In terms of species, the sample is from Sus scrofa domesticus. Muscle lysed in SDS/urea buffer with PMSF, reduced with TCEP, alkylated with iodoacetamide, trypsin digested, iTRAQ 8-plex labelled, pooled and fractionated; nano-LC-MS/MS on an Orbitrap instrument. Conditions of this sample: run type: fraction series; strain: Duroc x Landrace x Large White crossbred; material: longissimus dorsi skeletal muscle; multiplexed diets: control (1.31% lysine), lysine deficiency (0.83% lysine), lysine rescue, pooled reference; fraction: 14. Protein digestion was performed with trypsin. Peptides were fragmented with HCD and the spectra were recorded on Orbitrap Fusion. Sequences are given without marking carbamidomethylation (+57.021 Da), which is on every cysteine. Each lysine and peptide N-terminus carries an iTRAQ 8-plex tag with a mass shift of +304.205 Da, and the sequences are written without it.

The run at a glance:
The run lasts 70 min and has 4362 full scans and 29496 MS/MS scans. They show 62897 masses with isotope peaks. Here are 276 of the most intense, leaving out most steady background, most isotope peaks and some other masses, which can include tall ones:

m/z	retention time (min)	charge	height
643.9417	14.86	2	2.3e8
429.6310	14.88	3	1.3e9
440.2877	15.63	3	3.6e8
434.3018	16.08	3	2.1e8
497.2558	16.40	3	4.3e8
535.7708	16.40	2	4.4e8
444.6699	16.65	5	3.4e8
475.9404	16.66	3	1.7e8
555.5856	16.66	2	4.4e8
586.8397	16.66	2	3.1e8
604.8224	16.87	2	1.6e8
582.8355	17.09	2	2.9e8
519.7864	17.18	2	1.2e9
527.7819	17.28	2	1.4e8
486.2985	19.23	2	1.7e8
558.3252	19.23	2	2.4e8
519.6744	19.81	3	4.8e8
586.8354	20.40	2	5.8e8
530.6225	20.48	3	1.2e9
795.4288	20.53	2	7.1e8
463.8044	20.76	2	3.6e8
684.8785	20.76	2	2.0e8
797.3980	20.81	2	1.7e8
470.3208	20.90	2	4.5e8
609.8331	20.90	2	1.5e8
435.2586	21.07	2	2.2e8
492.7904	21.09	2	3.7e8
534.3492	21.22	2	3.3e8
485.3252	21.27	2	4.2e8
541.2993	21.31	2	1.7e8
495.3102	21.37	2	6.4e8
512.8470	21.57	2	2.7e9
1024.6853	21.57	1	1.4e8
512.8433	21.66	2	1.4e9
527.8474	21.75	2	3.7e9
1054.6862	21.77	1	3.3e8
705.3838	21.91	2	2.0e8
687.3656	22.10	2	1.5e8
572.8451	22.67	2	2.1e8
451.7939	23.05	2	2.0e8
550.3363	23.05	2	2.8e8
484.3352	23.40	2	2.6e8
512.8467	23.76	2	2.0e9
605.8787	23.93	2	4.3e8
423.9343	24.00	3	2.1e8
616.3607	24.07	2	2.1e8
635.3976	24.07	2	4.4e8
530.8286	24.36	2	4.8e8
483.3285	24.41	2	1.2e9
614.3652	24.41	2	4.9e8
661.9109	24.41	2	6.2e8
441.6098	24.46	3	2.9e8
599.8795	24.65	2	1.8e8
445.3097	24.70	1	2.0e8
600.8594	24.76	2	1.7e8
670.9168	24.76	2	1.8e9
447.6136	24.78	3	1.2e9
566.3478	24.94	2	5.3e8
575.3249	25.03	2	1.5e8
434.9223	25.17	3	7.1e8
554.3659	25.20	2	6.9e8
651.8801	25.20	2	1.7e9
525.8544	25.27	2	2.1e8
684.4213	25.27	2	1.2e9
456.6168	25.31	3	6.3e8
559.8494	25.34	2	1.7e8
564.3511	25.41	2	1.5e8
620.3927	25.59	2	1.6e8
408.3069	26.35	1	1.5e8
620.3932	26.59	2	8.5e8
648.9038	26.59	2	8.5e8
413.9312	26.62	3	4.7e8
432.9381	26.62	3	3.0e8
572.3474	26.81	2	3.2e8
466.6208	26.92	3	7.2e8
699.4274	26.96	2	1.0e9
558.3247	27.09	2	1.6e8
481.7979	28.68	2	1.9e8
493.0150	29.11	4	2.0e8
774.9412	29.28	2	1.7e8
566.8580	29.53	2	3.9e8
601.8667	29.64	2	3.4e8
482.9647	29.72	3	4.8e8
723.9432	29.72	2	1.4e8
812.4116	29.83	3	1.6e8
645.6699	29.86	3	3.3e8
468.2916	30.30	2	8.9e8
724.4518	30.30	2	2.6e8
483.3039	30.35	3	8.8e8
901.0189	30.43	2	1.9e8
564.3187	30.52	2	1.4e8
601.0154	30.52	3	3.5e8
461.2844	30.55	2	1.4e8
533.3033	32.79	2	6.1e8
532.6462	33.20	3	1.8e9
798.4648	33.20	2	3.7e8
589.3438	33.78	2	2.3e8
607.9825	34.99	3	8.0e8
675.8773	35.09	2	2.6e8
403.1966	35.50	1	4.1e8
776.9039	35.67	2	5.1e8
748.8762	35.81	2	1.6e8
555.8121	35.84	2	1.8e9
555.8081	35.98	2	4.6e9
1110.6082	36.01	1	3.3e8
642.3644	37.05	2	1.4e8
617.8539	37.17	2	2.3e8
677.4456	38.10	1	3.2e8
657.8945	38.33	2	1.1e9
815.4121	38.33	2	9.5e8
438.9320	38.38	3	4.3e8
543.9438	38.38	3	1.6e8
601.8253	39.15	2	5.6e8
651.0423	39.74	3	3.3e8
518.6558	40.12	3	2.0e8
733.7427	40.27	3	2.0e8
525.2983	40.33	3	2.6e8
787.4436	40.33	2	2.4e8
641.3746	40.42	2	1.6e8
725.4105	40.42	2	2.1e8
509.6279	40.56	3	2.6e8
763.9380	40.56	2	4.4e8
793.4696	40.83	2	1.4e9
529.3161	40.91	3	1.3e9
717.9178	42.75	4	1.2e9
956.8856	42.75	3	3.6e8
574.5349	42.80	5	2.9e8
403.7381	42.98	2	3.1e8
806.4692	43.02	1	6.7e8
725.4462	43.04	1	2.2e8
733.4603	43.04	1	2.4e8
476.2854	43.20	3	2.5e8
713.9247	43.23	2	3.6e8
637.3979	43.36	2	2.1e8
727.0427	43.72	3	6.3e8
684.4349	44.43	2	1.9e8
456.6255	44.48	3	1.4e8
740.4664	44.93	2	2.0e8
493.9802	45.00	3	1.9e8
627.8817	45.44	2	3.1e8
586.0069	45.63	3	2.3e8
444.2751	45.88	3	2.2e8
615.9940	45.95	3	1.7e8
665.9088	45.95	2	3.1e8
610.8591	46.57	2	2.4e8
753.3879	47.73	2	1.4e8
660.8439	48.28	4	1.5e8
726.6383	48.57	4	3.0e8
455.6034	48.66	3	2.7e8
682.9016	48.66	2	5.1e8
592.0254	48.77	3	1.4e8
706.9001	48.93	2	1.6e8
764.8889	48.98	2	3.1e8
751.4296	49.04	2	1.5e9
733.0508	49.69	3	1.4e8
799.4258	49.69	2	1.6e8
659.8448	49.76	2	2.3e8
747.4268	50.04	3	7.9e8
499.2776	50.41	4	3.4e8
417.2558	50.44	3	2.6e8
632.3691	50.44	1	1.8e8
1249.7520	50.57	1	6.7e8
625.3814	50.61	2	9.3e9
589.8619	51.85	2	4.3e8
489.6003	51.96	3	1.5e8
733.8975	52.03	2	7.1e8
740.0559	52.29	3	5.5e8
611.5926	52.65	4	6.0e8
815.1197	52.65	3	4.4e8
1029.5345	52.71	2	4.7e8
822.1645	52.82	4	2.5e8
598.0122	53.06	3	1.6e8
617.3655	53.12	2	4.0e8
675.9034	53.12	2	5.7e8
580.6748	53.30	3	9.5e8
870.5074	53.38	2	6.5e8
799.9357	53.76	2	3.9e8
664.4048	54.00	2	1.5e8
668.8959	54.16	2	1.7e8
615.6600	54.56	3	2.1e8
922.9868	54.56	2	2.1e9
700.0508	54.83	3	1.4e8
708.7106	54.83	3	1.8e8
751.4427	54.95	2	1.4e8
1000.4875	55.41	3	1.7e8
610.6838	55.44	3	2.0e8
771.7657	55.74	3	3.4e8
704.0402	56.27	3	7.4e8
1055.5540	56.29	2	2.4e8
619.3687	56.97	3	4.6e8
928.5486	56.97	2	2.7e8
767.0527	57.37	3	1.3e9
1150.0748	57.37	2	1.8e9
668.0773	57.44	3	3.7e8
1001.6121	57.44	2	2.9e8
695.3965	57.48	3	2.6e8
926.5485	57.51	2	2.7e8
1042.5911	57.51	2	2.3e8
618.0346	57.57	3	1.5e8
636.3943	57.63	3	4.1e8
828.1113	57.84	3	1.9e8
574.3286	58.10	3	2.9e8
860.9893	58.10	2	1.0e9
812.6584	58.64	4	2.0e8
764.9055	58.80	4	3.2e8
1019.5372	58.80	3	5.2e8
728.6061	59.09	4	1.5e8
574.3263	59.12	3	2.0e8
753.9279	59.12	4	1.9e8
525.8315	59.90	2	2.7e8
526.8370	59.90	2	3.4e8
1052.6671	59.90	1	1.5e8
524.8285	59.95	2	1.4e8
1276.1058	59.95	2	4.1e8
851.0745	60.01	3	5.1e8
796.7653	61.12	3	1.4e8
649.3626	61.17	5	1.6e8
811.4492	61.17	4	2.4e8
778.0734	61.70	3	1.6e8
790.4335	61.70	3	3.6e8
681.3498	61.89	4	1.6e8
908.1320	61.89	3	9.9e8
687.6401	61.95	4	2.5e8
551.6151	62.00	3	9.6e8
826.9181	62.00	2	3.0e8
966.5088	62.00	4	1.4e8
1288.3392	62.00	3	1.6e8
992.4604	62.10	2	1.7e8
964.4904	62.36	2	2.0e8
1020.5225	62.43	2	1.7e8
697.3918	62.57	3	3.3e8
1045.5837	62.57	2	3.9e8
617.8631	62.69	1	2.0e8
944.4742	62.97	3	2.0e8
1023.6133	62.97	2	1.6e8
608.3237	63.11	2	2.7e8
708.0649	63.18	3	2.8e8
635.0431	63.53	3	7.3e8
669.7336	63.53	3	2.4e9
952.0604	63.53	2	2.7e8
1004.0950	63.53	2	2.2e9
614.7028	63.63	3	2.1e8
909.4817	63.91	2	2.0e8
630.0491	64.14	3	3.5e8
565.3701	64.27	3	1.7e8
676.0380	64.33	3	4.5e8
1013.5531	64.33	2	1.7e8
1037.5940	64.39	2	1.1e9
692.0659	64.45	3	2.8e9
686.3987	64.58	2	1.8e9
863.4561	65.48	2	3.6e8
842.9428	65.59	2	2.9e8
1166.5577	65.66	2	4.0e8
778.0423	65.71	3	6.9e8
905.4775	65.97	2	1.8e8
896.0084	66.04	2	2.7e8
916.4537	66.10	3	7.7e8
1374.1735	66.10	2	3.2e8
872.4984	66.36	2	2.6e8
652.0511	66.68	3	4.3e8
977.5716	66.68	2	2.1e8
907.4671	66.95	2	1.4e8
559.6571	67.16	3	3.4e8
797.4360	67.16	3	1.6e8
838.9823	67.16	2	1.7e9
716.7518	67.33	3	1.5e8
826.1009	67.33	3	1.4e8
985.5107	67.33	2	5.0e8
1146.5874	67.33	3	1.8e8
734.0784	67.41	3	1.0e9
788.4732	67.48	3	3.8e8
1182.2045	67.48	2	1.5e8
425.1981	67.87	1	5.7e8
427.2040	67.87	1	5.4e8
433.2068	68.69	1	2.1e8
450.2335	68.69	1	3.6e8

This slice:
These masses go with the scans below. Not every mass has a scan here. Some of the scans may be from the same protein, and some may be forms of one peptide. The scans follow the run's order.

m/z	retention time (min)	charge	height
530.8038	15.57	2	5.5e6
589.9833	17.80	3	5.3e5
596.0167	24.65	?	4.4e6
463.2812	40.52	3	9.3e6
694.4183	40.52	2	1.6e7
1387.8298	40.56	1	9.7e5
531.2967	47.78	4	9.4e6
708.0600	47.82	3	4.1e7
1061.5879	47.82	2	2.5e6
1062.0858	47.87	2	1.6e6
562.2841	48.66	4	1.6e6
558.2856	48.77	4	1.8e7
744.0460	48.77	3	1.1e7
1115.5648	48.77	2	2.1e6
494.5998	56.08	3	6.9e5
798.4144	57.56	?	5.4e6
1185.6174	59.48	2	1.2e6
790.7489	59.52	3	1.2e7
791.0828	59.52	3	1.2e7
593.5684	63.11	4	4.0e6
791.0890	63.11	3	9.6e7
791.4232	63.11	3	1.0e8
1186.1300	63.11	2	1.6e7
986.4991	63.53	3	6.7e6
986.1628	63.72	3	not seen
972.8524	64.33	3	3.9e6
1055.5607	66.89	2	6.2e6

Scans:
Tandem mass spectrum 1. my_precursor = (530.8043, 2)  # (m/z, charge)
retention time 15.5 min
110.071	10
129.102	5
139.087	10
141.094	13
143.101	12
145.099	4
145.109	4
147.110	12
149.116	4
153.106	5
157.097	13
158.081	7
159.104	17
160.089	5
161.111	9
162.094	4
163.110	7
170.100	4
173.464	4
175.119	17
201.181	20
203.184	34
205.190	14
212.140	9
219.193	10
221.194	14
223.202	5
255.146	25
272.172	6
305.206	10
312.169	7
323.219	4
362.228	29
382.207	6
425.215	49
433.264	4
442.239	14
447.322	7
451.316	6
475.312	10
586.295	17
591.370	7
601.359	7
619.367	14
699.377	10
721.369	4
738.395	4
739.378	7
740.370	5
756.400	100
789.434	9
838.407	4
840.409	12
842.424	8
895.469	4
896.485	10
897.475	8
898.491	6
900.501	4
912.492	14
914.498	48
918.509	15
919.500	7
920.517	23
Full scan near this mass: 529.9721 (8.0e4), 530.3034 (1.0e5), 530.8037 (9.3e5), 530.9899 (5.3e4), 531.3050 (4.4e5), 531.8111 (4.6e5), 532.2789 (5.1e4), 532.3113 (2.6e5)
Marked peaks: {"175.119": "y1 +R", "272.172": "y2 +P", "442.239": "y4 +P(ox)G", "586.295": "y6 +GS", "699.377": "y7 +I", "362.228": "b1 +G", "475.312": "b2 +I", "619.367": "b4 +GS", "789.434": "b6 +P(ox)G", "255.146": "y2-NH3", "312.169": "y3-NH3", "425.215": "y4-NH3", "601.359": "b4-H2O", "447.322": "a2"}
Match: GIGSP(ox)GPR
Assignment confidence: 60%
Alternative assignments: other - 40%
From: Collagen alpha-1(XII) chain (COL12A1, A0A4X1UX90), if the peptide is right

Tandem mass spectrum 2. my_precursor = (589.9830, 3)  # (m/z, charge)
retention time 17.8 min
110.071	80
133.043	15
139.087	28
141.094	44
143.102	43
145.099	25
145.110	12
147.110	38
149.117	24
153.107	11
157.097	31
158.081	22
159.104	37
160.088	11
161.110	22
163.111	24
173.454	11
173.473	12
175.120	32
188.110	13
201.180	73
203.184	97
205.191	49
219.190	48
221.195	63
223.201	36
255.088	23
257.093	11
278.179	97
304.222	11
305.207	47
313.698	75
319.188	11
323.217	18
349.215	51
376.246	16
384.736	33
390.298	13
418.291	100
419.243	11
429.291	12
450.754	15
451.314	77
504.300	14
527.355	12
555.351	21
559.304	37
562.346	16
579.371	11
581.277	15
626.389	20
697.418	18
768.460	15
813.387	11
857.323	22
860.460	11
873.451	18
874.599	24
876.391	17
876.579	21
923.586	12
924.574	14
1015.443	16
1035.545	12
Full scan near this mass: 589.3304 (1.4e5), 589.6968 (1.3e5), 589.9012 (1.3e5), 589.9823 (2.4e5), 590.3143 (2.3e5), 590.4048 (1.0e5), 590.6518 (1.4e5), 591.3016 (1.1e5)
Marked peaks: {"451.314": "y1 +K", "579.371": "y2 +Q", "418.291": "b1 +I", "555.351": "b2 +H", "278.179": "b2++", "626.389": "b3 +A", "313.698": "b3++", "697.418": "b4 +A", "349.215": "b4++", "768.460": "b5 +A", "384.736": "b5++", "562.346": "y2-NH3", "390.298": "a1", "527.355": "a2", "110.071": "immonium H", "133.043": "immonium C(cam)"}
Match: IHAAACM(ox)NQK
Assignment confidence: 99%
From: AMP deaminase (AMPD1, A0A8D1CU05)

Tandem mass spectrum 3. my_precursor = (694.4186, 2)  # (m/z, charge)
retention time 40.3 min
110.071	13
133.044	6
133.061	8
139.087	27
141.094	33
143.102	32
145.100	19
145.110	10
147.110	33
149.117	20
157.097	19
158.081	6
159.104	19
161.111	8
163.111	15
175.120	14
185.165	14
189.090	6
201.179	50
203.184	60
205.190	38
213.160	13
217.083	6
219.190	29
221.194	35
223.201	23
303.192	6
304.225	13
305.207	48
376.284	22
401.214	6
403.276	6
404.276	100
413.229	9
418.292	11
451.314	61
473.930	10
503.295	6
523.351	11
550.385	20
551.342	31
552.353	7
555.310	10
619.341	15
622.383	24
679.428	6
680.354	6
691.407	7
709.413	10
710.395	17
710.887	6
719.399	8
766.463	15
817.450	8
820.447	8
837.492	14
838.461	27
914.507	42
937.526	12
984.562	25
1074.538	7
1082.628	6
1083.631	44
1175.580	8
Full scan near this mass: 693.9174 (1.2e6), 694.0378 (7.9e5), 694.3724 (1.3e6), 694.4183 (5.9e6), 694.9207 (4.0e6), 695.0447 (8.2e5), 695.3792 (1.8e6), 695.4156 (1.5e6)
Marked peaks: {"451.314": "y1 +K", "550.385": "y2 +V", "679.428": "y3 +E", "766.463": "y4 +S", "837.492": "y5 +A", "984.562": "y6 +F", "404.276": "b1 +V", "551.342": "b2 +F", "622.383": "b3 +A", "709.413": "b4 +S", "838.461": "b5 +E", "937.526": "b6 +V", "691.407": "b4-H2O", "820.447": "b5-H2O", "376.284": "a1", "523.351": "a2"}
Match: VFASEVK
Assignment confidence: 99%
From: AMP deaminase (AMPD1, A0A8D1CU05)

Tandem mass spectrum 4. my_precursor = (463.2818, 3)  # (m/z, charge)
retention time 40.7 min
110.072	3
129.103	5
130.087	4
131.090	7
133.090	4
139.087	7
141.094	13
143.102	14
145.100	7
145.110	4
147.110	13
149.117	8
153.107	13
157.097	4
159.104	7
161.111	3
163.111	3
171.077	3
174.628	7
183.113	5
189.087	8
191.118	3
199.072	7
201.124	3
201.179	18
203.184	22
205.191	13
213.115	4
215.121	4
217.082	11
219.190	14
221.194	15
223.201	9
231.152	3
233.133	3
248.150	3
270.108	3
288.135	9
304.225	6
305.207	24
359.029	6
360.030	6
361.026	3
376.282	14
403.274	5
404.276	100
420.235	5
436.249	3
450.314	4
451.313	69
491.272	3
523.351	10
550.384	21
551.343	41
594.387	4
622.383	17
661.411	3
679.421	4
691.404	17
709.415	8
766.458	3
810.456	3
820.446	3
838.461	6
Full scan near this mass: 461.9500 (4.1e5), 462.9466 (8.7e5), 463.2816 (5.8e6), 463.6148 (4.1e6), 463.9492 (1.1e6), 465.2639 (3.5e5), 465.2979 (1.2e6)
The same neutral mass as scan 3, in a different charge state and at about the same time. The peaks in common include that scan's b2, b3, b4, b5, y1, y2, y3 and y4.
Marked peaks: {"451.313": "y1 +K", "550.384": "y2 +V", "679.421": "y3 +E", "766.458": "y4 +S", "404.276": "b1 +V", "551.343": "b2 +F", "622.383": "b3 +A", "709.415": "b4 +S", "838.461": "b5 +E", "661.411": "y3-H2O", "691.404": "b4-H2O", "820.446": "b5-H2O", "376.282": "a1", "523.351": "a2", "594.387": "a3", "810.456": "a5", "189.087": "int(SE-CO)", "199.072": "int(SE-H2O)", "217.082": "int(SE)"}
Match: VFASEVK
Assignment confidence: 99%
From: AMP deaminase (AMPD1, A0A8D1CU05)

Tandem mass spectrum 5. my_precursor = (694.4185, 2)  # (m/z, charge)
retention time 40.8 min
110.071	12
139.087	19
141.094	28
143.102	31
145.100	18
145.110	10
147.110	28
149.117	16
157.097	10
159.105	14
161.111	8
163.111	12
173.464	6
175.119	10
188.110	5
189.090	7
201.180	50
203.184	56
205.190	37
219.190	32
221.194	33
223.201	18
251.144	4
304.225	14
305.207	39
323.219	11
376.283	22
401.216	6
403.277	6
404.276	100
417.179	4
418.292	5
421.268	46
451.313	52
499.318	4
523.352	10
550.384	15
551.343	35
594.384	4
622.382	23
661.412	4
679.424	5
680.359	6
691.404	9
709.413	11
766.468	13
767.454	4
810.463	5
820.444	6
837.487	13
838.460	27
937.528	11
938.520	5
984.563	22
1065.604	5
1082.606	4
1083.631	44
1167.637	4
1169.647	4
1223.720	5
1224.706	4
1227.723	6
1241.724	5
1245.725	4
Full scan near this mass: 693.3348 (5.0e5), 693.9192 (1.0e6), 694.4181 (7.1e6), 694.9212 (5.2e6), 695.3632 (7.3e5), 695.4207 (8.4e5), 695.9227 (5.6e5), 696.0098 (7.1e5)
Same precursor as scan 3 and at about the same time. Recurring here: scan 3's b5, b6, y1, y2, y3, y4, y5 and y6.
Marked peaks: {"451.313": "y1 +K", "550.384": "y2 +V", "679.424": "y3 +E", "766.468": "y4 +S", "837.487": "y5 +A", "984.563": "y6 +F", "404.276": "b1 +V", "551.343": "b2 +F", "622.382": "b3 +A", "709.413": "b4 +S", "838.460": "b5 +E", "937.528": "b6 +V", "661.412": "y3-H2O", "691.404": "b4-H2O", "820.444": "b5-H2O", "376.283": "a1", "523.352": "a2", "594.384": "a3", "810.463": "a5"}
Match: VFASEVK
Assignment confidence: 99%
From: AMP deaminase (AMPD1, A0A8D1CU05)

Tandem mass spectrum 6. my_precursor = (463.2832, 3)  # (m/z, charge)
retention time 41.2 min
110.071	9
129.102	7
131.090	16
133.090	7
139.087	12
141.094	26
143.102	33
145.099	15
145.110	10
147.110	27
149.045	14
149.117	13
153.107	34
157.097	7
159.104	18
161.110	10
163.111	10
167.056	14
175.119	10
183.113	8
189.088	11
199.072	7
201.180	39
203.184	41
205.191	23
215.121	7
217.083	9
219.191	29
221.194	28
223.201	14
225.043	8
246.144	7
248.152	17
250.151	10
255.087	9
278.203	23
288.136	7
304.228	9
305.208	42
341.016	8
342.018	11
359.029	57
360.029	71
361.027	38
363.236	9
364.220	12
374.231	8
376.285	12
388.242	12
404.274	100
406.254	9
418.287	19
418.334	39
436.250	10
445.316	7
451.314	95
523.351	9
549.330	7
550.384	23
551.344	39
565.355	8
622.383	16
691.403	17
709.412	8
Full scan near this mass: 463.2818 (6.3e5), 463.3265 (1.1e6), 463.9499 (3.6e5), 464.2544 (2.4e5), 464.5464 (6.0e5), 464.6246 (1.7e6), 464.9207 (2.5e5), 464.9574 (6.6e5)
The same precursor as scan 4. Recurring here: that scan's b1, b2, b3, b4, y1 and y2.
Marked peaks: {"451.314": "y1 +K", "550.384": "y2 +V", "404.274": "b1 +V", "551.344": "b2 +F", "622.383": "b3 +A", "709.412": "b4 +S", "691.403": "b4-H2O", "376.285": "a1", "523.351": "a2", "305.208": "tag ion"}
Match: VFASEVK
Assignment confidence: 98%
From: AMP deaminase (AMPD1, A0A8D1CU05)

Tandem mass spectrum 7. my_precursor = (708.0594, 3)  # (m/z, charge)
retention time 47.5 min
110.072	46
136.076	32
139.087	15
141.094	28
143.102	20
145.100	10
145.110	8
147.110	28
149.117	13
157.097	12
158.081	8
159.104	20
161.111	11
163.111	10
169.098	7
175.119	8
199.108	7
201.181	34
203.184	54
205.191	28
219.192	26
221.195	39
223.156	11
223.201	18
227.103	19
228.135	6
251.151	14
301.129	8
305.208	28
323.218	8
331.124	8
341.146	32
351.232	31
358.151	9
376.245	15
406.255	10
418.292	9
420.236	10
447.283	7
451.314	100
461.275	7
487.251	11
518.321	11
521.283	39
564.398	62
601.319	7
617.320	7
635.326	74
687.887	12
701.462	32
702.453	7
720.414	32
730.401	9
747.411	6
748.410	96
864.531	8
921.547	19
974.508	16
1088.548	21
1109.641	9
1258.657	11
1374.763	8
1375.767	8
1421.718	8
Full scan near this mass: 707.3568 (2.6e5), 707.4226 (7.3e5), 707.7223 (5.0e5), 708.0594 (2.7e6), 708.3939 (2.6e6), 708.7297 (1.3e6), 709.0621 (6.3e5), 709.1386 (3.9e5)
Marked peaks: {"451.314": "y1 +K", "564.398": "y2 +L", "701.462": "y3 +H", "351.232": "y3++", "864.531": "y4 +Y", "921.547": "y5 +G", "461.275": "y5++", "1374.763": "y9", "687.887": "y9++", "406.255": "b1 +T", "521.283": "b2 +D", "635.326": "b3 +N", "748.410": "b4 +L", "974.508": "b6 +PE", "1088.548": "b7 +N", "1258.657": "b9 +LG", "1421.718": "b10 +Y", "617.320": "b3-H2O", "730.401": "b4-H2O", "720.414": "a4", "199.108": "int(PE-CO)", "223.156": "int(HL-CO)", "227.103": "int(PE)", "228.135": "int(NL)", "251.151": "int(HL)", "301.129": "int(YH)", "341.146": "int(PEN)", "358.151": "int(GYH)", "110.072": "immonium H", "136.076": "immonium Y", "1375.767": "y9 iso1"}
Match: TDNLPENLGYHLK
Assignment confidence: 99%
From: AMP deaminase (AMPD1, A0A8D1CU05)

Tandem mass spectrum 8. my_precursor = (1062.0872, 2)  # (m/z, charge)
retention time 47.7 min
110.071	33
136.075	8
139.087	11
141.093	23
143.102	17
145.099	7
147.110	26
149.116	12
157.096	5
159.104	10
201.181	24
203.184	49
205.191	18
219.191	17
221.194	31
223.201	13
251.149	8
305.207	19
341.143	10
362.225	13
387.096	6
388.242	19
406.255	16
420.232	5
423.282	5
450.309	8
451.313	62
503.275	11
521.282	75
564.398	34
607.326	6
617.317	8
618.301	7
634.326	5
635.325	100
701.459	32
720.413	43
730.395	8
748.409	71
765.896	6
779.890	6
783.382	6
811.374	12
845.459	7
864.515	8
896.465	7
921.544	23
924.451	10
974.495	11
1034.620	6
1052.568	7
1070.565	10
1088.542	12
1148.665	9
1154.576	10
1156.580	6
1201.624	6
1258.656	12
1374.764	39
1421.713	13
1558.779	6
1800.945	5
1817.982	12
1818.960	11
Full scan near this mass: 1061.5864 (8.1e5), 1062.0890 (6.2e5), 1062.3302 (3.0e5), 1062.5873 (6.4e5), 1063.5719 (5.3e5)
Marked peaks: {"451.313": "y1 +K", "564.398": "y2 +L", "701.459": "y3 +H", "864.515": "y4 +Y", "921.544": "y5 +G", "1034.620": "y6 +L", "1148.665": "y7 +N", "1374.764": "y9 +PE", "406.255": "b1 +T", "521.282": "b2 +D", "635.325": "b3 +N", "748.409": "b4 +L", "845.459": "b5 +P", "974.495": "b6 +E", "1088.542": "b7 +N", "1201.624": "b8 +L", "1258.656": "b9 +G", "1421.713": "b10 +Y", "1558.779": "b11 +H", "779.890": "b11++", "503.275": "b2-H2O", "617.317": "b3-H2O", "618.301": "b3-NH3", "730.395": "b4-H2O", "607.326": "a3", "720.413": "a4", "1052.568": "precursor-H2O++", "251.149": "int(HL)", "341.143": "int(PEN)", "110.071": "immonium H", "136.075": "immonium Y"}
Match: TDNLPENLGYHLK as its M+1 isotope
Assignment confidence: 99%
From: AMP deaminase (AMPD1, A0A8D1CU05)

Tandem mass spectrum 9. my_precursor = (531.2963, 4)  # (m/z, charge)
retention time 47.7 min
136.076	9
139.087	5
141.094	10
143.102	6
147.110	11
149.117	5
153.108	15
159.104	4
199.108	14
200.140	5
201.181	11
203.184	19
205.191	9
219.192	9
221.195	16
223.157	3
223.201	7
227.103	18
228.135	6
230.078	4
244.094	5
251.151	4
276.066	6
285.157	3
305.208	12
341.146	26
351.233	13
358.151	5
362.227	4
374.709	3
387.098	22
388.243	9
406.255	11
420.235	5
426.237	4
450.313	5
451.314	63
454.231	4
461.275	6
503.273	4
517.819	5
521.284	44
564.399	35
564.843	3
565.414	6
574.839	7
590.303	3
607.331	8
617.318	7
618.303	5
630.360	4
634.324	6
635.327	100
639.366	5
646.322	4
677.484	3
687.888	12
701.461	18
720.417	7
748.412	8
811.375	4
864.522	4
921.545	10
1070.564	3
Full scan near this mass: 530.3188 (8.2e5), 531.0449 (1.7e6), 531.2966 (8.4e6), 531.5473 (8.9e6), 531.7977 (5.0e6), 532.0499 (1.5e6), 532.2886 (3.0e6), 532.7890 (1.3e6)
Same neutral mass as scan 7, at another charge and at about the same time. Shared peaks include scan 7's y1, y2, y3, y3++, y4, y5, y5++ and y9++.
Marked peaks: {"451.314": "y1 +K", "564.399": "y2 +L", "701.461": "y3 +H", "351.233": "y3++", "864.522": "y4 +Y", "921.545": "y5 +G", "461.275": "y5++", "517.819": "y6++ +L", "574.839": "y7++ +N", "639.366": "y8++ +E", "687.888": "y9++ +P", "406.255": "b1 +T", "521.284": "b2 +D", "635.327": "b3 +N", "748.412": "b4 +L", "630.360": "y8-H2O++", "503.273": "b2-H2O", "617.318": "b3-H2O", "618.303": "b3-NH3", "607.331": "a3", "720.417": "a4", "199.108": "int(PE-CO)", "200.140": "int(NL-CO)", "227.103": "int(PE)", "228.135": "int(NL)", "230.078": "int(DN)", "244.094": "int(EN)", "251.151": "int(HL)", "285.157": "int(NLG)", "341.146": "int(PEN)", "358.151": "int(GYH)", "454.231": "int(NLPE)", "136.076": "immonium Y"}
Match: TDNLPENLGYHLK
Assignment confidence: 99%
From: AMP deaminase (AMPD1, A0A8D1CU05)

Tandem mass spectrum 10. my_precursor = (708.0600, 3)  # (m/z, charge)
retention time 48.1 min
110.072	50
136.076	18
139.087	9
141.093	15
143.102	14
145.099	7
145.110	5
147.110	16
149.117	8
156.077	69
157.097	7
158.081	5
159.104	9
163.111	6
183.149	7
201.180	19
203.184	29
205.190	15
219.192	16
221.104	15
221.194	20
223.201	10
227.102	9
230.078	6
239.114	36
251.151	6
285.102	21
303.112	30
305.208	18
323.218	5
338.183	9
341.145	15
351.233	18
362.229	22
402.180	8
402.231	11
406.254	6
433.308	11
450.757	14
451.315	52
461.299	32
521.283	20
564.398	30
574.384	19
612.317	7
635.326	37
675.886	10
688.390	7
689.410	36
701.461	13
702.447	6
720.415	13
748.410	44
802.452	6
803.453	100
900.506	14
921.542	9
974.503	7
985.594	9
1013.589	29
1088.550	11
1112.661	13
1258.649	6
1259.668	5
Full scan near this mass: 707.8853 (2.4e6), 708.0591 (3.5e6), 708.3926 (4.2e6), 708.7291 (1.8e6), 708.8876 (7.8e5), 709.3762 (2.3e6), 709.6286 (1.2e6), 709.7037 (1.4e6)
Same precursor as scan 7. The peaks in common include that scan's b6, b7, b9, y1, y2, y3, y3++ and y5.
Marked peaks: {"451.315": "y1 +K", "564.398": "y2 +L", "701.461": "y3 +H", "351.233": "y3++", "921.542": "y5 +GY", "406.254": "b1 +T", "521.283": "b2 +D", "635.326": "b3 +N", "748.410": "b4 +L", "974.503": "b6 +PE", "1088.550": "b7 +N", "1258.649": "b9 +LG", "433.308": "y1-H2O", "720.415": "a4", "341.145": "int(PEN)", "110.072": "immonium H", "136.076": "immonium Y"}
Match: TDNLPENLGYHLK
Assignment confidence: 99%
From: AMP deaminase (AMPD1, A0A8D1CU05)

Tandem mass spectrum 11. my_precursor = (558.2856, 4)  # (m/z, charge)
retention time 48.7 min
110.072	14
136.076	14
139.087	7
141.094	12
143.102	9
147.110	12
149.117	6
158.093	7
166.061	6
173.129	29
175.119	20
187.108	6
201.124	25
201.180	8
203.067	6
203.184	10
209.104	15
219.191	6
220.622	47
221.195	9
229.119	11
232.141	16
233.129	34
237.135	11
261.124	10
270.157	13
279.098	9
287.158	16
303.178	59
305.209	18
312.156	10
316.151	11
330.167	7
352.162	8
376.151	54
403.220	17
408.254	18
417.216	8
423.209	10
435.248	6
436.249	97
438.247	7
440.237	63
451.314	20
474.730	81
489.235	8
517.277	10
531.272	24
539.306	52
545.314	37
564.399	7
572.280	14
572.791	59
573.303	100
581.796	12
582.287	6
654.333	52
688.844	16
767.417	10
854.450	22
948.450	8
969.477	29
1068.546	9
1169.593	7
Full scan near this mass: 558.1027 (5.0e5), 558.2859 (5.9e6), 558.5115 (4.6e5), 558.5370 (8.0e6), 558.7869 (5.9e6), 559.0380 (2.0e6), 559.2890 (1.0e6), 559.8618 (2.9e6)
Marked peaks: {"175.119": "y1 +R", "232.141": "y2 +G", "303.178": "y3 +A", "440.237": "y4 +H", "220.622": "y4++", "539.306": "y5 +V", "270.157": "y5++", "654.333": "y6 +D", "767.417": "y7 +L", "854.450": "y8 +S", "969.477": "y9 +D", "1068.546": "y10 +V", "1169.593": "y11 +T", "436.249": "b1 +M", "287.158": "b2++ +H", "417.216": "b4++ +PY", "948.450": "b5 +D", "474.730": "b5++", "531.272": "b6++ +L", "581.796": "b7++ +T", "688.844": "b9++ +VD", "158.093": "y1-NH3", "423.209": "y4-NH3", "572.791": "b7-H2O++", "545.314": "a2", "173.129": "int(TV-CO)", "201.124": "int(TV)", "203.067": "int(DS)", "209.104": "int(HA)", "229.119": "int(DL)", "233.129": "int(PY-CO)", "237.135": "int(VH)", "261.124": "int(PY)", "279.098": "int(YD)", "312.156": "int(DLT-H2O)", "316.151": "int(TVD)", "330.167": "int(DLT)", "352.162": "int(DVH)", "376.151": "int(PYD)", "489.235": "int(PYDL)", "110.072": "immonium H", "136.076": "immonium Y"}
Match: MHPYDLTVDSLDVHAGR
Assignment confidence: 99%
From: AMP deaminase (AMPD1, A0A8D1CU05)

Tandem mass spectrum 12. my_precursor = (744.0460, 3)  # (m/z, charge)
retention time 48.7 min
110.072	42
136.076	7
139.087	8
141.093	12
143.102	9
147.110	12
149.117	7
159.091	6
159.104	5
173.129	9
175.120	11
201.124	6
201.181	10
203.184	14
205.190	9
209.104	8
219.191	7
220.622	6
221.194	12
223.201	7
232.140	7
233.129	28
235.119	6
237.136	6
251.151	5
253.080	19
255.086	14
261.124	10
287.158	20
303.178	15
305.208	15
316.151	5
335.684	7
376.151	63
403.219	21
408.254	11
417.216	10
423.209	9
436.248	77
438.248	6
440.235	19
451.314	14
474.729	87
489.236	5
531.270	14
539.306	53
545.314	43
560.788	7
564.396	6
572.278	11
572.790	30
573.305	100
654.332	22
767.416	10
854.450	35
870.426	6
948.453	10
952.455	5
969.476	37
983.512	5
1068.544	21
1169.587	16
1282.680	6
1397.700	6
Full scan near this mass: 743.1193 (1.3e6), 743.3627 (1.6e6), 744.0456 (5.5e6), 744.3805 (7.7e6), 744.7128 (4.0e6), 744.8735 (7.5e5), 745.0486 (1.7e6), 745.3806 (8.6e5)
Same neutral mass as scan 11, at another charge and at about the same time. The peaks in common include that scan's y4++, y5, y6, y7, y8, y9, y10 and y11.
Marked peaks: {"175.120": "y1 +R", "232.140": "y2 +G", "303.178": "y3 +A", "440.235": "y4 +H", "220.622": "y4++", "539.306": "y5 +V", "654.332": "y6 +D", "767.416": "y7 +L", "854.450": "y8 +S", "969.476": "y9 +D", "1068.544": "y10 +V", "1169.587": "y11 +T", "1282.680": "y12 +L", "1397.700": "y13 +D", "436.248": "b1 +M", "573.305": "b2 +H", "287.158": "b2++", "335.684": "b3++ +P", "417.216": "b4++ +Y", "948.453": "b5 +D", "474.729": "b5++", "531.270": "b6++ +L", "423.209": "y4-NH3", "952.455": "y9-NH3", "572.790": "b7-H2O++", "408.254": "a1", "545.314": "a2", "173.129": "int(TV-CO)", "201.124": "int(TV)", "209.104": "int(HA)", "233.129": "int(PY-CO)", "235.119": "int(HP)", "237.136": "int(VH)", "261.124": "int(PY)", "316.151": "int(TVD)", "376.151": "int(PYD)", "489.236": "int(PYDL)", "110.072": "immonium H", "136.076": "immonium Y"}
Match: MHPYDLTVDSLDVHAGR
Assignment confidence: 99%
From: AMP deaminase (AMPD1, A0A8D1CU05)

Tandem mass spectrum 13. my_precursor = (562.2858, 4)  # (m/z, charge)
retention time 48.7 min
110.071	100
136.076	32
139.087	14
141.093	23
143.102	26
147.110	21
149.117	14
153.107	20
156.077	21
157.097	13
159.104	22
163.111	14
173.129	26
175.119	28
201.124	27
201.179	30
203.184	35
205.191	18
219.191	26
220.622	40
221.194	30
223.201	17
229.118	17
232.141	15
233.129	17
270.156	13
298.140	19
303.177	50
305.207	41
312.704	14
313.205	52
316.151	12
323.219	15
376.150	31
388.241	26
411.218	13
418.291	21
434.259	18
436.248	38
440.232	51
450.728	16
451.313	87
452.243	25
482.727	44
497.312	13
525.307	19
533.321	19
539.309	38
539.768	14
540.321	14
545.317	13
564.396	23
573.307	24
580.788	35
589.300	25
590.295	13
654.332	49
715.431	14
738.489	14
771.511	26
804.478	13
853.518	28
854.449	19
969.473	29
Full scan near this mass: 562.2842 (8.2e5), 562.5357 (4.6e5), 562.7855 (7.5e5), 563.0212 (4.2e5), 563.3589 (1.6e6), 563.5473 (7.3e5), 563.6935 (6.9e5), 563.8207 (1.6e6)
Relative to scan 12, the neutral mass is about 16.00 Da heavier. The peaks in common include that scan's y2, y3, y4, y4++, y5, y6, y8 and y9. Shifted by that mass, divided by the ion's charge: scan 12's b1 to 452.243, b2 to 589.300, b5++ to 482.727.
Marked peaks: {"175.119": "y1 +R", "232.141": "y2 +G", "303.177": "y3 +A", "440.232": "y4 +H", "220.622": "y4++", "539.309": "y5 +V", "270.156": "y5++", "654.332": "y6 +D", "854.449": "y8 +SL", "969.473": "y9 +D", "452.243": "b1 +M(ox)", "589.300": "b2 +H", "482.727": "b5++ +PYD", "525.307": "b2-CH4SO", "580.788": "b7-H2O++", "298.140": "int(TVD-H2O)", "316.151": "int(TVD)", "376.150": "int(PYD)", "110.071": "immonium H", "136.076": "immonium Y"}
Match: M(ox)HPYDLTVDSLDVHAGR
Assignment confidence: 98%
From: AMP deaminase (AMPD1, A0A8D1CU05)

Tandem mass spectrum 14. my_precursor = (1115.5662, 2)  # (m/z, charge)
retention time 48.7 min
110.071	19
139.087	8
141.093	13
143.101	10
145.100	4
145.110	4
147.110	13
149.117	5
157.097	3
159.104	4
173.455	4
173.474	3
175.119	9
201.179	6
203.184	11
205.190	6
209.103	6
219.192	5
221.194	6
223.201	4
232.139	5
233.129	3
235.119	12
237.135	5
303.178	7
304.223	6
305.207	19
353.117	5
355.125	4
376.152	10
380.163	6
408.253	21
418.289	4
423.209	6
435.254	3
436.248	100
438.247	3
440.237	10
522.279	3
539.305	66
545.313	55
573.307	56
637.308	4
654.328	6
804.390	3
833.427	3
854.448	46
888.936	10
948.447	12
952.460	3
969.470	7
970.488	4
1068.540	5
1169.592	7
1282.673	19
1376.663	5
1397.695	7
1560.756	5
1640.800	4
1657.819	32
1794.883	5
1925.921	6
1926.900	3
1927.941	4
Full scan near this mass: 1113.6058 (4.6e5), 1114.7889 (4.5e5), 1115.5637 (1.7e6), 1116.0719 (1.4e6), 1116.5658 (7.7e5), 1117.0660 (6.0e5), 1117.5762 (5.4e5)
The same neutral mass as scan 12, in a different charge state and at about the same time. The peaks in common include that scan's y5, y6, y8, y9, y10, y11, y12 and y13.
Marked peaks: {"175.119": "y1 +R", "232.139": "y2 +G", "303.178": "y3 +A", "440.237": "y4 +H", "539.305": "y5 +V", "654.328": "y6 +D", "854.448": "y8 +SL", "969.470": "y9 +D", "1068.540": "y10 +V", "1169.592": "y11 +T", "1282.673": "y12 +L", "1397.695": "y13 +D", "1560.756": "y14 +Y", "1657.819": "y15 +P", "1794.883": "y16 +H", "436.248": "b1 +M", "573.307": "b2 +H", "833.427": "b4 +PY", "948.447": "b5 +D", "1376.663": "b9", "1927.941": "b14", "423.209": "y4-NH3", "522.279": "y5-NH3", "637.308": "y6-NH3", "952.460": "y9-NH3", "1640.800": "y15-NH3", "888.936": "y16-H2O++", "408.253": "a1", "545.313": "a2", "209.103": "int(HA)", "235.119": "int(HP)", "237.135": "int(VH)", "376.152": "int(PYD)", "110.071": "immonium H"}
Match: MHPYDLTVDSLDVHAGR
Assignment confidence: 99%
From: AMP deaminase (AMPD1, A0A8D1CU05)

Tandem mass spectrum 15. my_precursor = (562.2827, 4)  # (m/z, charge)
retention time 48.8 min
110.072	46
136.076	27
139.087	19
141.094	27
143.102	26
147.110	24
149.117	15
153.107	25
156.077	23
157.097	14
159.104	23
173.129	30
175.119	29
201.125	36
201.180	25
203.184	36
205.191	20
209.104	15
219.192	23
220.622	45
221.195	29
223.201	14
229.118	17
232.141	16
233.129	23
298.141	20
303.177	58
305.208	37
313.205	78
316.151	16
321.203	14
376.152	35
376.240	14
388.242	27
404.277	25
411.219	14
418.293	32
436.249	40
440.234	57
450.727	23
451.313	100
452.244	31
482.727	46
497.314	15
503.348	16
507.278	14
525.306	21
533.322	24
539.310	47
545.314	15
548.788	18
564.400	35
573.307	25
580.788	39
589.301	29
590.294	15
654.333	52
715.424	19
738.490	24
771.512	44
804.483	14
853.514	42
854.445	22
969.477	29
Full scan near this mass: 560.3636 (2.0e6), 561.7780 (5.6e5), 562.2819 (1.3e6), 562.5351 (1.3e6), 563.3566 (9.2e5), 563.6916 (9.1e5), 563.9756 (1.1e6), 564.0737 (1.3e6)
The same precursor as scan 13 and at about the same time. The peaks in common include that scan's y2, y3, y4, y4++, y5, y6, y8 and y9.
Marked peaks: {"175.119": "y1 +R", "232.141": "y2 +G", "303.177": "y3 +A", "440.234": "y4 +H", "220.622": "y4++", "539.310": "y5 +V", "654.333": "y6 +D", "854.445": "y8 +SL", "969.477": "y9 +D", "452.244": "b1 +M(ox)", "589.301": "b2 +H", "482.727": "b5++ +PYD", "525.306": "b2-CH4SO", "580.788": "b7-H2O++", "298.141": "int(TVD-H2O)", "316.151": "int(TVD)", "376.152": "int(PYD)", "110.072": "immonium H", "136.076": "immonium Y"}
Match: M(ox)HPYDLTVDSLDVHAGR
Assignment confidence: 98%
From: AMP deaminase (AMPD1, A0A8D1CU05)

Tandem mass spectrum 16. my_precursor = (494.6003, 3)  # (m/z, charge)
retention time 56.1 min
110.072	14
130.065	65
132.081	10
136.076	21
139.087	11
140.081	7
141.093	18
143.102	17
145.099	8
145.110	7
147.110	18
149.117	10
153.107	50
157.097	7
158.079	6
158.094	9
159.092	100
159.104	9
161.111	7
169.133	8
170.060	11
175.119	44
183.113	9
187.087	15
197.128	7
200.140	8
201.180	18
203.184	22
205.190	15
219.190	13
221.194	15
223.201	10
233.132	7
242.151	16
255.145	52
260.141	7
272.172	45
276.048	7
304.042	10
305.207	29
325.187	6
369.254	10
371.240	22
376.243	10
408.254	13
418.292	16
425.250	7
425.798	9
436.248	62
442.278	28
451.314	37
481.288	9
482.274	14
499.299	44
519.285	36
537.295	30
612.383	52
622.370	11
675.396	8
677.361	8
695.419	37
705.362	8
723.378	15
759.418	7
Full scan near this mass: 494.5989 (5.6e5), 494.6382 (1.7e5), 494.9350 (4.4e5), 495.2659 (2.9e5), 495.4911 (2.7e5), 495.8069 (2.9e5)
Marked peaks: {"175.119": "y1 +R", "272.172": "y2 +P", "371.240": "y3 +V", "499.299": "y4 +Q", "612.383": "y5 +I", "759.418": "y6 +M(ox)", "723.378": "b3 +MTW", "158.094": "y1-NH3", "255.145": "y2-NH3", "481.288": "y4-H2O", "482.274": "y4-NH3", "695.419": "y6-CH4SO", "169.133": "int(VP-CO)", "197.128": "int(VP)", "242.151": "int(IQ)", "325.187": "int(QVP)", "159.092": "immonium W"}
Match: MTWM(ox)IQVPR
Assignment confidence: 99%
From: AMP deaminase (AMPD1, A0A8D1CU05)

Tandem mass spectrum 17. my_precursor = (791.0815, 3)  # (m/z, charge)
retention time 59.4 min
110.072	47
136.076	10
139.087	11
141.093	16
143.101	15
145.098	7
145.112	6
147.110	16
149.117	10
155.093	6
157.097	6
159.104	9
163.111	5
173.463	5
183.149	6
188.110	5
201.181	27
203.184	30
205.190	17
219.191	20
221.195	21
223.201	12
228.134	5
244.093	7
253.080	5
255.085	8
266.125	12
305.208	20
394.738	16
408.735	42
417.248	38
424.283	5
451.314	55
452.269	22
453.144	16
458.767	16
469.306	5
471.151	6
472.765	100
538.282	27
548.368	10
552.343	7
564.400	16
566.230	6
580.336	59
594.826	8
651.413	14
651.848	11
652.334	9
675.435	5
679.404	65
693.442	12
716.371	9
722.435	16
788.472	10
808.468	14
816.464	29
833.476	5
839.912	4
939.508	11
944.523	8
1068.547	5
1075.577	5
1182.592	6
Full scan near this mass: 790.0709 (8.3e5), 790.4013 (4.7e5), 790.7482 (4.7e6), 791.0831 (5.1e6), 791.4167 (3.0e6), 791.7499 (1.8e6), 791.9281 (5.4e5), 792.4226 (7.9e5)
Marked peaks: {"451.314": "y1 +K", "564.400": "y2 +L", "693.442": "y3 +E", "808.468": "y4 +D", "939.508": "y5 +M", "1068.547": "y6 +E", "1182.592": "y7 +N", "580.336": "b2 +FQ", "679.404": "b3 +V", "816.464": "b4 +H", "408.735": "b4++", "944.523": "b5 +Q", "472.765": "b5++", "538.282": "b6++ +M", "594.826": "b7++ +L", "651.848": "b8++ +N", "716.371": "b9++ +E", "675.435": "y3-H2O", "424.283": "a1", "552.343": "a2", "651.413": "a3", "788.472": "a4", "228.134": "int(QV)", "244.093": "int(NE)", "266.125": "int(HQ)", "110.072": "immonium H"}
Match: FQVHQMLNEMDELK as its M+1 isotope
Assignment confidence: 99%
From: AMP deaminase (AMPD1, A0A8D1CU05)

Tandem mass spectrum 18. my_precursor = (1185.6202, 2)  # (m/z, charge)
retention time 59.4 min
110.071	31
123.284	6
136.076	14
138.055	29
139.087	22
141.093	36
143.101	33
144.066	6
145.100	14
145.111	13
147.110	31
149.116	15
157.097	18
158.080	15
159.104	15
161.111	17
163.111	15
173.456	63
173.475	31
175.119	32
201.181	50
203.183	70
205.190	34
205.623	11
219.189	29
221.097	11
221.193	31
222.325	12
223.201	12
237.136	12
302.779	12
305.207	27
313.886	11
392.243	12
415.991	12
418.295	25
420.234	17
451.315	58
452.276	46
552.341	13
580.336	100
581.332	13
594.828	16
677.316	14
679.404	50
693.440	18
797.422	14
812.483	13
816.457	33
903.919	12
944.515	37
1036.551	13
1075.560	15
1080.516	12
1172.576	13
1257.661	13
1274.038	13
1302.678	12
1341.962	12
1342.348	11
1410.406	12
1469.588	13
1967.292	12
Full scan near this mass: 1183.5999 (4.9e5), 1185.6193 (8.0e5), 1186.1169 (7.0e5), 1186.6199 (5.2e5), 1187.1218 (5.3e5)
Marked peaks: {"451.315": "y1 +K", "693.440": "y3 +EL", "452.276": "b1 +F", "580.336": "b2 +Q", "679.404": "b3 +V", "816.457": "b4 +H", "944.515": "b5 +Q", "1075.560": "b6 +M", "594.828": "b7++ +L", "1302.678": "b8 +N", "903.919": "b12++", "552.341": "a2", "110.071": "immonium H"}
Match: FQVHQMLNEMDELK
Assignment confidence: 99%
From: AMP deaminase (AMPD1, A0A8D1CU05)

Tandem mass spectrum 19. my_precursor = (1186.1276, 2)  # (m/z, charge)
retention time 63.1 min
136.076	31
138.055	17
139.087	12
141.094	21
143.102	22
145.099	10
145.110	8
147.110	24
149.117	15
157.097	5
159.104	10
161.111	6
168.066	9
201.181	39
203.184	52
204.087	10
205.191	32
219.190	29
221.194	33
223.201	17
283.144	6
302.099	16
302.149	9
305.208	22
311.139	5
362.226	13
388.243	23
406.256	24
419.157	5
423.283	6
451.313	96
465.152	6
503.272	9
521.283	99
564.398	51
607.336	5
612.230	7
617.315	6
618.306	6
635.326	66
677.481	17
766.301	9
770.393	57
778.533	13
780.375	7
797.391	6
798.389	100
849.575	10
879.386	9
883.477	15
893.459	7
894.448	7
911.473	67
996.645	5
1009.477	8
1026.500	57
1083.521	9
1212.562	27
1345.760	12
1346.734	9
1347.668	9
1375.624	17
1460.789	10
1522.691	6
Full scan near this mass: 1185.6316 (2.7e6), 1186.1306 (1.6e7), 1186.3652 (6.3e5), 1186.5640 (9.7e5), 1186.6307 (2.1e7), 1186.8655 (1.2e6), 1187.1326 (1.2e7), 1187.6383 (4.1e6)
Marked peaks: {"451.313": "y1 +K", "564.398": "y2 +I", "677.481": "y3 +I", "778.533": "y4 +T", "849.575": "y5 +A", "996.645": "y6 +F", "1345.760": "y9 +GEY", "1460.789": "y10 +N(deam)", "406.256": "b1 +T", "521.283": "b2 +D", "635.326": "b3 +N", "798.389": "b4 +Y", "911.473": "b5 +I", "1026.500": "b6 +N(deam)", "1083.521": "b7 +G", "1212.562": "b8 +E", "1375.624": "b9 +Y", "1522.691": "b10 +F", "503.272": "b2-H2O", "617.315": "b3-H2O", "618.306": "b3-NH3", "780.375": "b4-H2O", "893.459": "b5-H2O", "894.448": "b5-NH3", "1009.477": "b6-NH3", "607.336": "a3", "770.393": "a4", "883.477": "a5", "283.144": "int(YF-CO)", "302.099": "int(N(deam)GE)", "311.139": "int(YF)", "136.076": "immonium Y"}
Match: TDNYIN(deam)GEYFATIIK
Assignment confidence: 99%
From: AMP deaminase (AMPD1, A0A8D1CU05)

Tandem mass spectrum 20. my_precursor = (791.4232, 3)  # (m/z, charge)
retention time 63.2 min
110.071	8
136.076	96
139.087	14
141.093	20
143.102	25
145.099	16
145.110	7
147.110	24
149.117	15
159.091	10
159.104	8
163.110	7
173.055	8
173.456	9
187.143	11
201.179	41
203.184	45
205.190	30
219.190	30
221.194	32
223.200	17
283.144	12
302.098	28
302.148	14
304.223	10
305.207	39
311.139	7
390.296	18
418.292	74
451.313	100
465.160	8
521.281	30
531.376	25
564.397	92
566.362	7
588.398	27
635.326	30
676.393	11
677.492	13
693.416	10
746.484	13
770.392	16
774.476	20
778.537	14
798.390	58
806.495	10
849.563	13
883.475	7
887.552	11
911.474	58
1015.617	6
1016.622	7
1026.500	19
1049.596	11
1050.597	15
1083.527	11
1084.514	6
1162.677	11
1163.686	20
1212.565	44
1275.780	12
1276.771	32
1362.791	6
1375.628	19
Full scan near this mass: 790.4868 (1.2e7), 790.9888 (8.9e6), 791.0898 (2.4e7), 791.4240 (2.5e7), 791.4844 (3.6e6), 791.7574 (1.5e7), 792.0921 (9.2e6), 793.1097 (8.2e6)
Marked peaks: {"451.313": "y1 +K", "564.397": "y2 +I", "677.492": "y3 +I", "778.537": "y4 +T", "849.563": "y5 +A", "521.281": "b2 +TD", "635.326": "b3 +N", "798.390": "b4 +Y", "911.474": "b5 +I", "1026.500": "b6 +N(deam)", "1083.527": "b7 +G", "1212.565": "b8 +E", "1375.628": "b9 +Y", "770.392": "a4", "883.475": "a5", "173.055": "int(N(deam)G)", "283.144": "int(YF-CO)", "302.098": "int(N(deam)GE)", "311.139": "int(YF)", "465.160": "int(N(deam)GEY)", "136.076": "immonium Y"}
Match: TDNYIN(deam)GEYFATIIK as its M+1 isotope
Assignment confidence: 90%
From: AMP deaminase (AMPD1, A0A8D1CU05)

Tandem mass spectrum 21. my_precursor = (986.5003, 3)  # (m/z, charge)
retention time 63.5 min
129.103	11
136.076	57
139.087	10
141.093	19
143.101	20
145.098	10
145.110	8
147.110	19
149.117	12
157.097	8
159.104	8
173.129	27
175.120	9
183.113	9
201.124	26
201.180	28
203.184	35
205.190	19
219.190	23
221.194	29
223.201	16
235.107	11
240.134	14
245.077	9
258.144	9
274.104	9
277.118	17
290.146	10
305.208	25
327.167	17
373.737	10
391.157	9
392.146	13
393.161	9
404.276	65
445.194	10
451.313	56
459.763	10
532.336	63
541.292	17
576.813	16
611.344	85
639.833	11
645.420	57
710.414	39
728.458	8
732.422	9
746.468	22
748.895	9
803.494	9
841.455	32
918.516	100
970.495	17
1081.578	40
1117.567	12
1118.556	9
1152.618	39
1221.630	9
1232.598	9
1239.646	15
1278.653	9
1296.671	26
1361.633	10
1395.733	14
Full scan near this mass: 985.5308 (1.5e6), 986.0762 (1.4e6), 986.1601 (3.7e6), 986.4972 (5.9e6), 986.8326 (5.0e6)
Marked peaks: {"451.313": "y1 +K", "611.344": "y2 +C", "710.414": "y3 +V", "841.455": "y4 +M", "970.495": "y5 +E", "1117.567": "y6 +F", "1232.598": "y7 +D", "1361.633": "y8 +E", "404.276": "b1 +V", "532.336": "b2 +Q", "645.420": "b3 +I", "746.468": "b4 +T", "803.494": "b5 +G", "918.516": "b6 +D", "1081.578": "b7 +Y", "1152.618": "b8 +A", "1239.646": "b9 +S", "1296.671": "b10 +G", "1395.733": "b11 +V", "728.458": "b4-H2O", "1221.630": "b9-H2O", "1278.653": "b10-H2O", "129.103": "int(GV-CO)", "157.097": "int(GV)", "173.129": "int(VT-CO)", "183.113": "int(VT-H2O)", "201.124": "int(VT)", "235.107": "int(YA)", "240.134": "int(GVT-H2O)", "245.077": "int(ED)", "258.144": "int(GVT)", "274.104": "int(TGD)", "277.118": "int(FE)", "392.146": "int(EDF)", "445.194": "int(TVED)", "136.076": "immonium Y"}
Match: VQITGDYASGVTVEDFEMVCK as its M+1 isotope
Assignment confidence: 99%
From: AMP deaminase (AMPD1, A0A8D1CU05)

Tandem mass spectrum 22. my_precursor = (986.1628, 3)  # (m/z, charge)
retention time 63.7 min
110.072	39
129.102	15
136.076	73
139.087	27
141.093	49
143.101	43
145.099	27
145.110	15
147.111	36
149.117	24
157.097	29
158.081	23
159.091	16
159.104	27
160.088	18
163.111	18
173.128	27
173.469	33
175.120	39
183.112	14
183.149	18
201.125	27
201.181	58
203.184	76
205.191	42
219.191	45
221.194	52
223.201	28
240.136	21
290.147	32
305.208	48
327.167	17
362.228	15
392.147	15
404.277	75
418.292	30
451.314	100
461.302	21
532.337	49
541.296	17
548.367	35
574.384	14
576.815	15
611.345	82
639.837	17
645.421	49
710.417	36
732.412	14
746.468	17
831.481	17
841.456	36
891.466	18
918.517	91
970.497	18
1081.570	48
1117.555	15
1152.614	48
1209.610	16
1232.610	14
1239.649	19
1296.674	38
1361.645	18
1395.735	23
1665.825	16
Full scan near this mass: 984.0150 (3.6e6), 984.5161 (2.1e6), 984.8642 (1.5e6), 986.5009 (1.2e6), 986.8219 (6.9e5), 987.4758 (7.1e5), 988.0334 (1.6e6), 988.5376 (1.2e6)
Marked peaks: {"451.314": "y1 +K", "611.345": "y2 +C", "710.417": "y3 +V", "841.456": "y4 +M", "970.497": "y5 +E", "1117.555": "y6 +F", "1232.610": "y7 +D", "1361.645": "y8 +E", "404.277": "b1 +V", "532.337": "b2 +Q", "645.421": "b3 +I", "746.468": "b4 +T", "918.517": "b6 +GD", "1081.570": "b7 +Y", "1152.614": "b8 +A", "1239.649": "b9 +S", "1296.674": "b10 +G", "1395.735": "b11 +V", "129.102": "int(GV-CO)", "157.097": "int(GV)", "173.128": "int(VT-CO)", "183.112": "int(VT-H2O)", "201.125": "int(VT)", "392.147": "int(EDF)", "136.076": "immonium Y"}
Match: VQITGDYASGVTVEDFEMVCK
Assignment confidence: 99%
From: AMP deaminase (AMPD1, A0A8D1CU05)

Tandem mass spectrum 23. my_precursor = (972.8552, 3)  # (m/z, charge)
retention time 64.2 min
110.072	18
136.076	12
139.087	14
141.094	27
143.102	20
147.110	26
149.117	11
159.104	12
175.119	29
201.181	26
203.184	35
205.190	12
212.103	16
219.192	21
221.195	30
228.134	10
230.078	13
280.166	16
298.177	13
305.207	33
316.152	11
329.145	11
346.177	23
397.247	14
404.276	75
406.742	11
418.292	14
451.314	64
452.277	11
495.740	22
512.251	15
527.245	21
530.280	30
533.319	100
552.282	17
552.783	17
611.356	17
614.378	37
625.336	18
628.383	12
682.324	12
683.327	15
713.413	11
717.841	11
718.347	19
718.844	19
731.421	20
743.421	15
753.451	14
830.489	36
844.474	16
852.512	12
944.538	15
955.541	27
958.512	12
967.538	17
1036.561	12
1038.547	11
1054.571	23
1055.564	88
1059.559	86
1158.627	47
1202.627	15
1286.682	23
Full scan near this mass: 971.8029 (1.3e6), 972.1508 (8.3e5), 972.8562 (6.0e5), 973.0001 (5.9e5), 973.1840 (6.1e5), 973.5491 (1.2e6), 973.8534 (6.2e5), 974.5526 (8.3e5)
Marked peaks: {"451.314": "y1 +K", "614.378": "y2 +Y", "743.421": "y3 +E", "844.474": "y4 +T", "958.512": "y5 +N", "1055.564": "y6 +P", "1202.627": "y7 +F", "404.276": "b1 +V", "533.319": "b2 +E", "731.421": "b4 +PT", "830.489": "b5 +V", "944.538": "b6 +N", "1059.559": "b7 +D", "1158.627": "b8 +V", "1286.682": "b9 +Q", "1038.547": "y6-NH3", "713.413": "b4-H2O", "212.103": "int(PN)", "228.134": "int(VQ)", "230.078": "int(ND)", "280.166": "int(PTV-H2O)", "298.177": "int(PTV)", "329.145": "int(VND)", "527.245": "int(PTVND)", "136.076": "immonium Y"}
Match: VEPTVNDVQLSDLFPNTEYK
Assignment confidence: 99%
From: Collagen alpha-1(XII) chain (COL12A1, A0A4X1UX90)

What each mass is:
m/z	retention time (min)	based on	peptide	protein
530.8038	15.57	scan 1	GIGSP(ox)GPR (uncertain)	COL12A1, if the peptide is right
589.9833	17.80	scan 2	IHAAACM(ox)NQK	AMPD1
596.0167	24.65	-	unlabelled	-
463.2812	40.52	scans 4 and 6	VFASEVK	AMPD1
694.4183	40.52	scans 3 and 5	VFASEVK	AMPD1
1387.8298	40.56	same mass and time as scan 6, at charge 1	VFASEVK	AMPD1
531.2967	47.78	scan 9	TDNLPENLGYHLK	AMPD1
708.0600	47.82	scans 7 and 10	TDNLPENLGYHLK	AMPD1
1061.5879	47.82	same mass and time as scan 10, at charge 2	TDNLPENLGYHLK	AMPD1
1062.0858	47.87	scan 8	TDNLPENLGYHLK as its M+1 isotope	AMPD1
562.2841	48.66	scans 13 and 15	M(ox)HPYDLTVDSLDVHAGR	AMPD1
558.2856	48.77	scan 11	MHPYDLTVDSLDVHAGR	AMPD1
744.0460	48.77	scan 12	MHPYDLTVDSLDVHAGR	AMPD1
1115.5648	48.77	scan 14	MHPYDLTVDSLDVHAGR	AMPD1
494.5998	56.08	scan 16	MTWM(ox)IQVPR	AMPD1
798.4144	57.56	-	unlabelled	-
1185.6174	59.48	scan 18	FQVHQMLNEMDELK	AMPD1
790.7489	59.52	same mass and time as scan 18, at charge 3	FQVHQMLNEMDELK	AMPD1
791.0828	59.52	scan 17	FQVHQMLNEMDELK as its M+1 isotope	AMPD1
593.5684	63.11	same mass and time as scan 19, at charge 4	TDNYIN(deam)GEYFATIIK	AMPD1
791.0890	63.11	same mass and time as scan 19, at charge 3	TDNYIN(deam)GEYFATIIK	AMPD1
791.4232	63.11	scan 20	TDNYIN(deam)GEYFATIIK as its M+1 isotope	AMPD1
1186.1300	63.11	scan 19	TDNYIN(deam)GEYFATIIK	AMPD1
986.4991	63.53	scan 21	VQITGDYASGVTVEDFEMVCK as its M+1 isotope	AMPD1
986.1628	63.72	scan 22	VQITGDYASGVTVEDFEMVCK	AMPD1
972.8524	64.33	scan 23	VEPTVNDVQLSDLFPNTEYK	COL12A1
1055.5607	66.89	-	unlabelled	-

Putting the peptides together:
- Scans 2, 3, 4, 5, 6, 7, 8, 9, 10, 11, 12, 13, 14, 15, 16, 17, 18, 19, 20, 21 and 22: 8 peptides of AMP deaminase (AMPD1, A0A8D1CU05). These scans cover residues 20-26, 114-134, 193-205, 267-280, 300-309, 346-362, 390-404 and 449-457 of its 743 residues.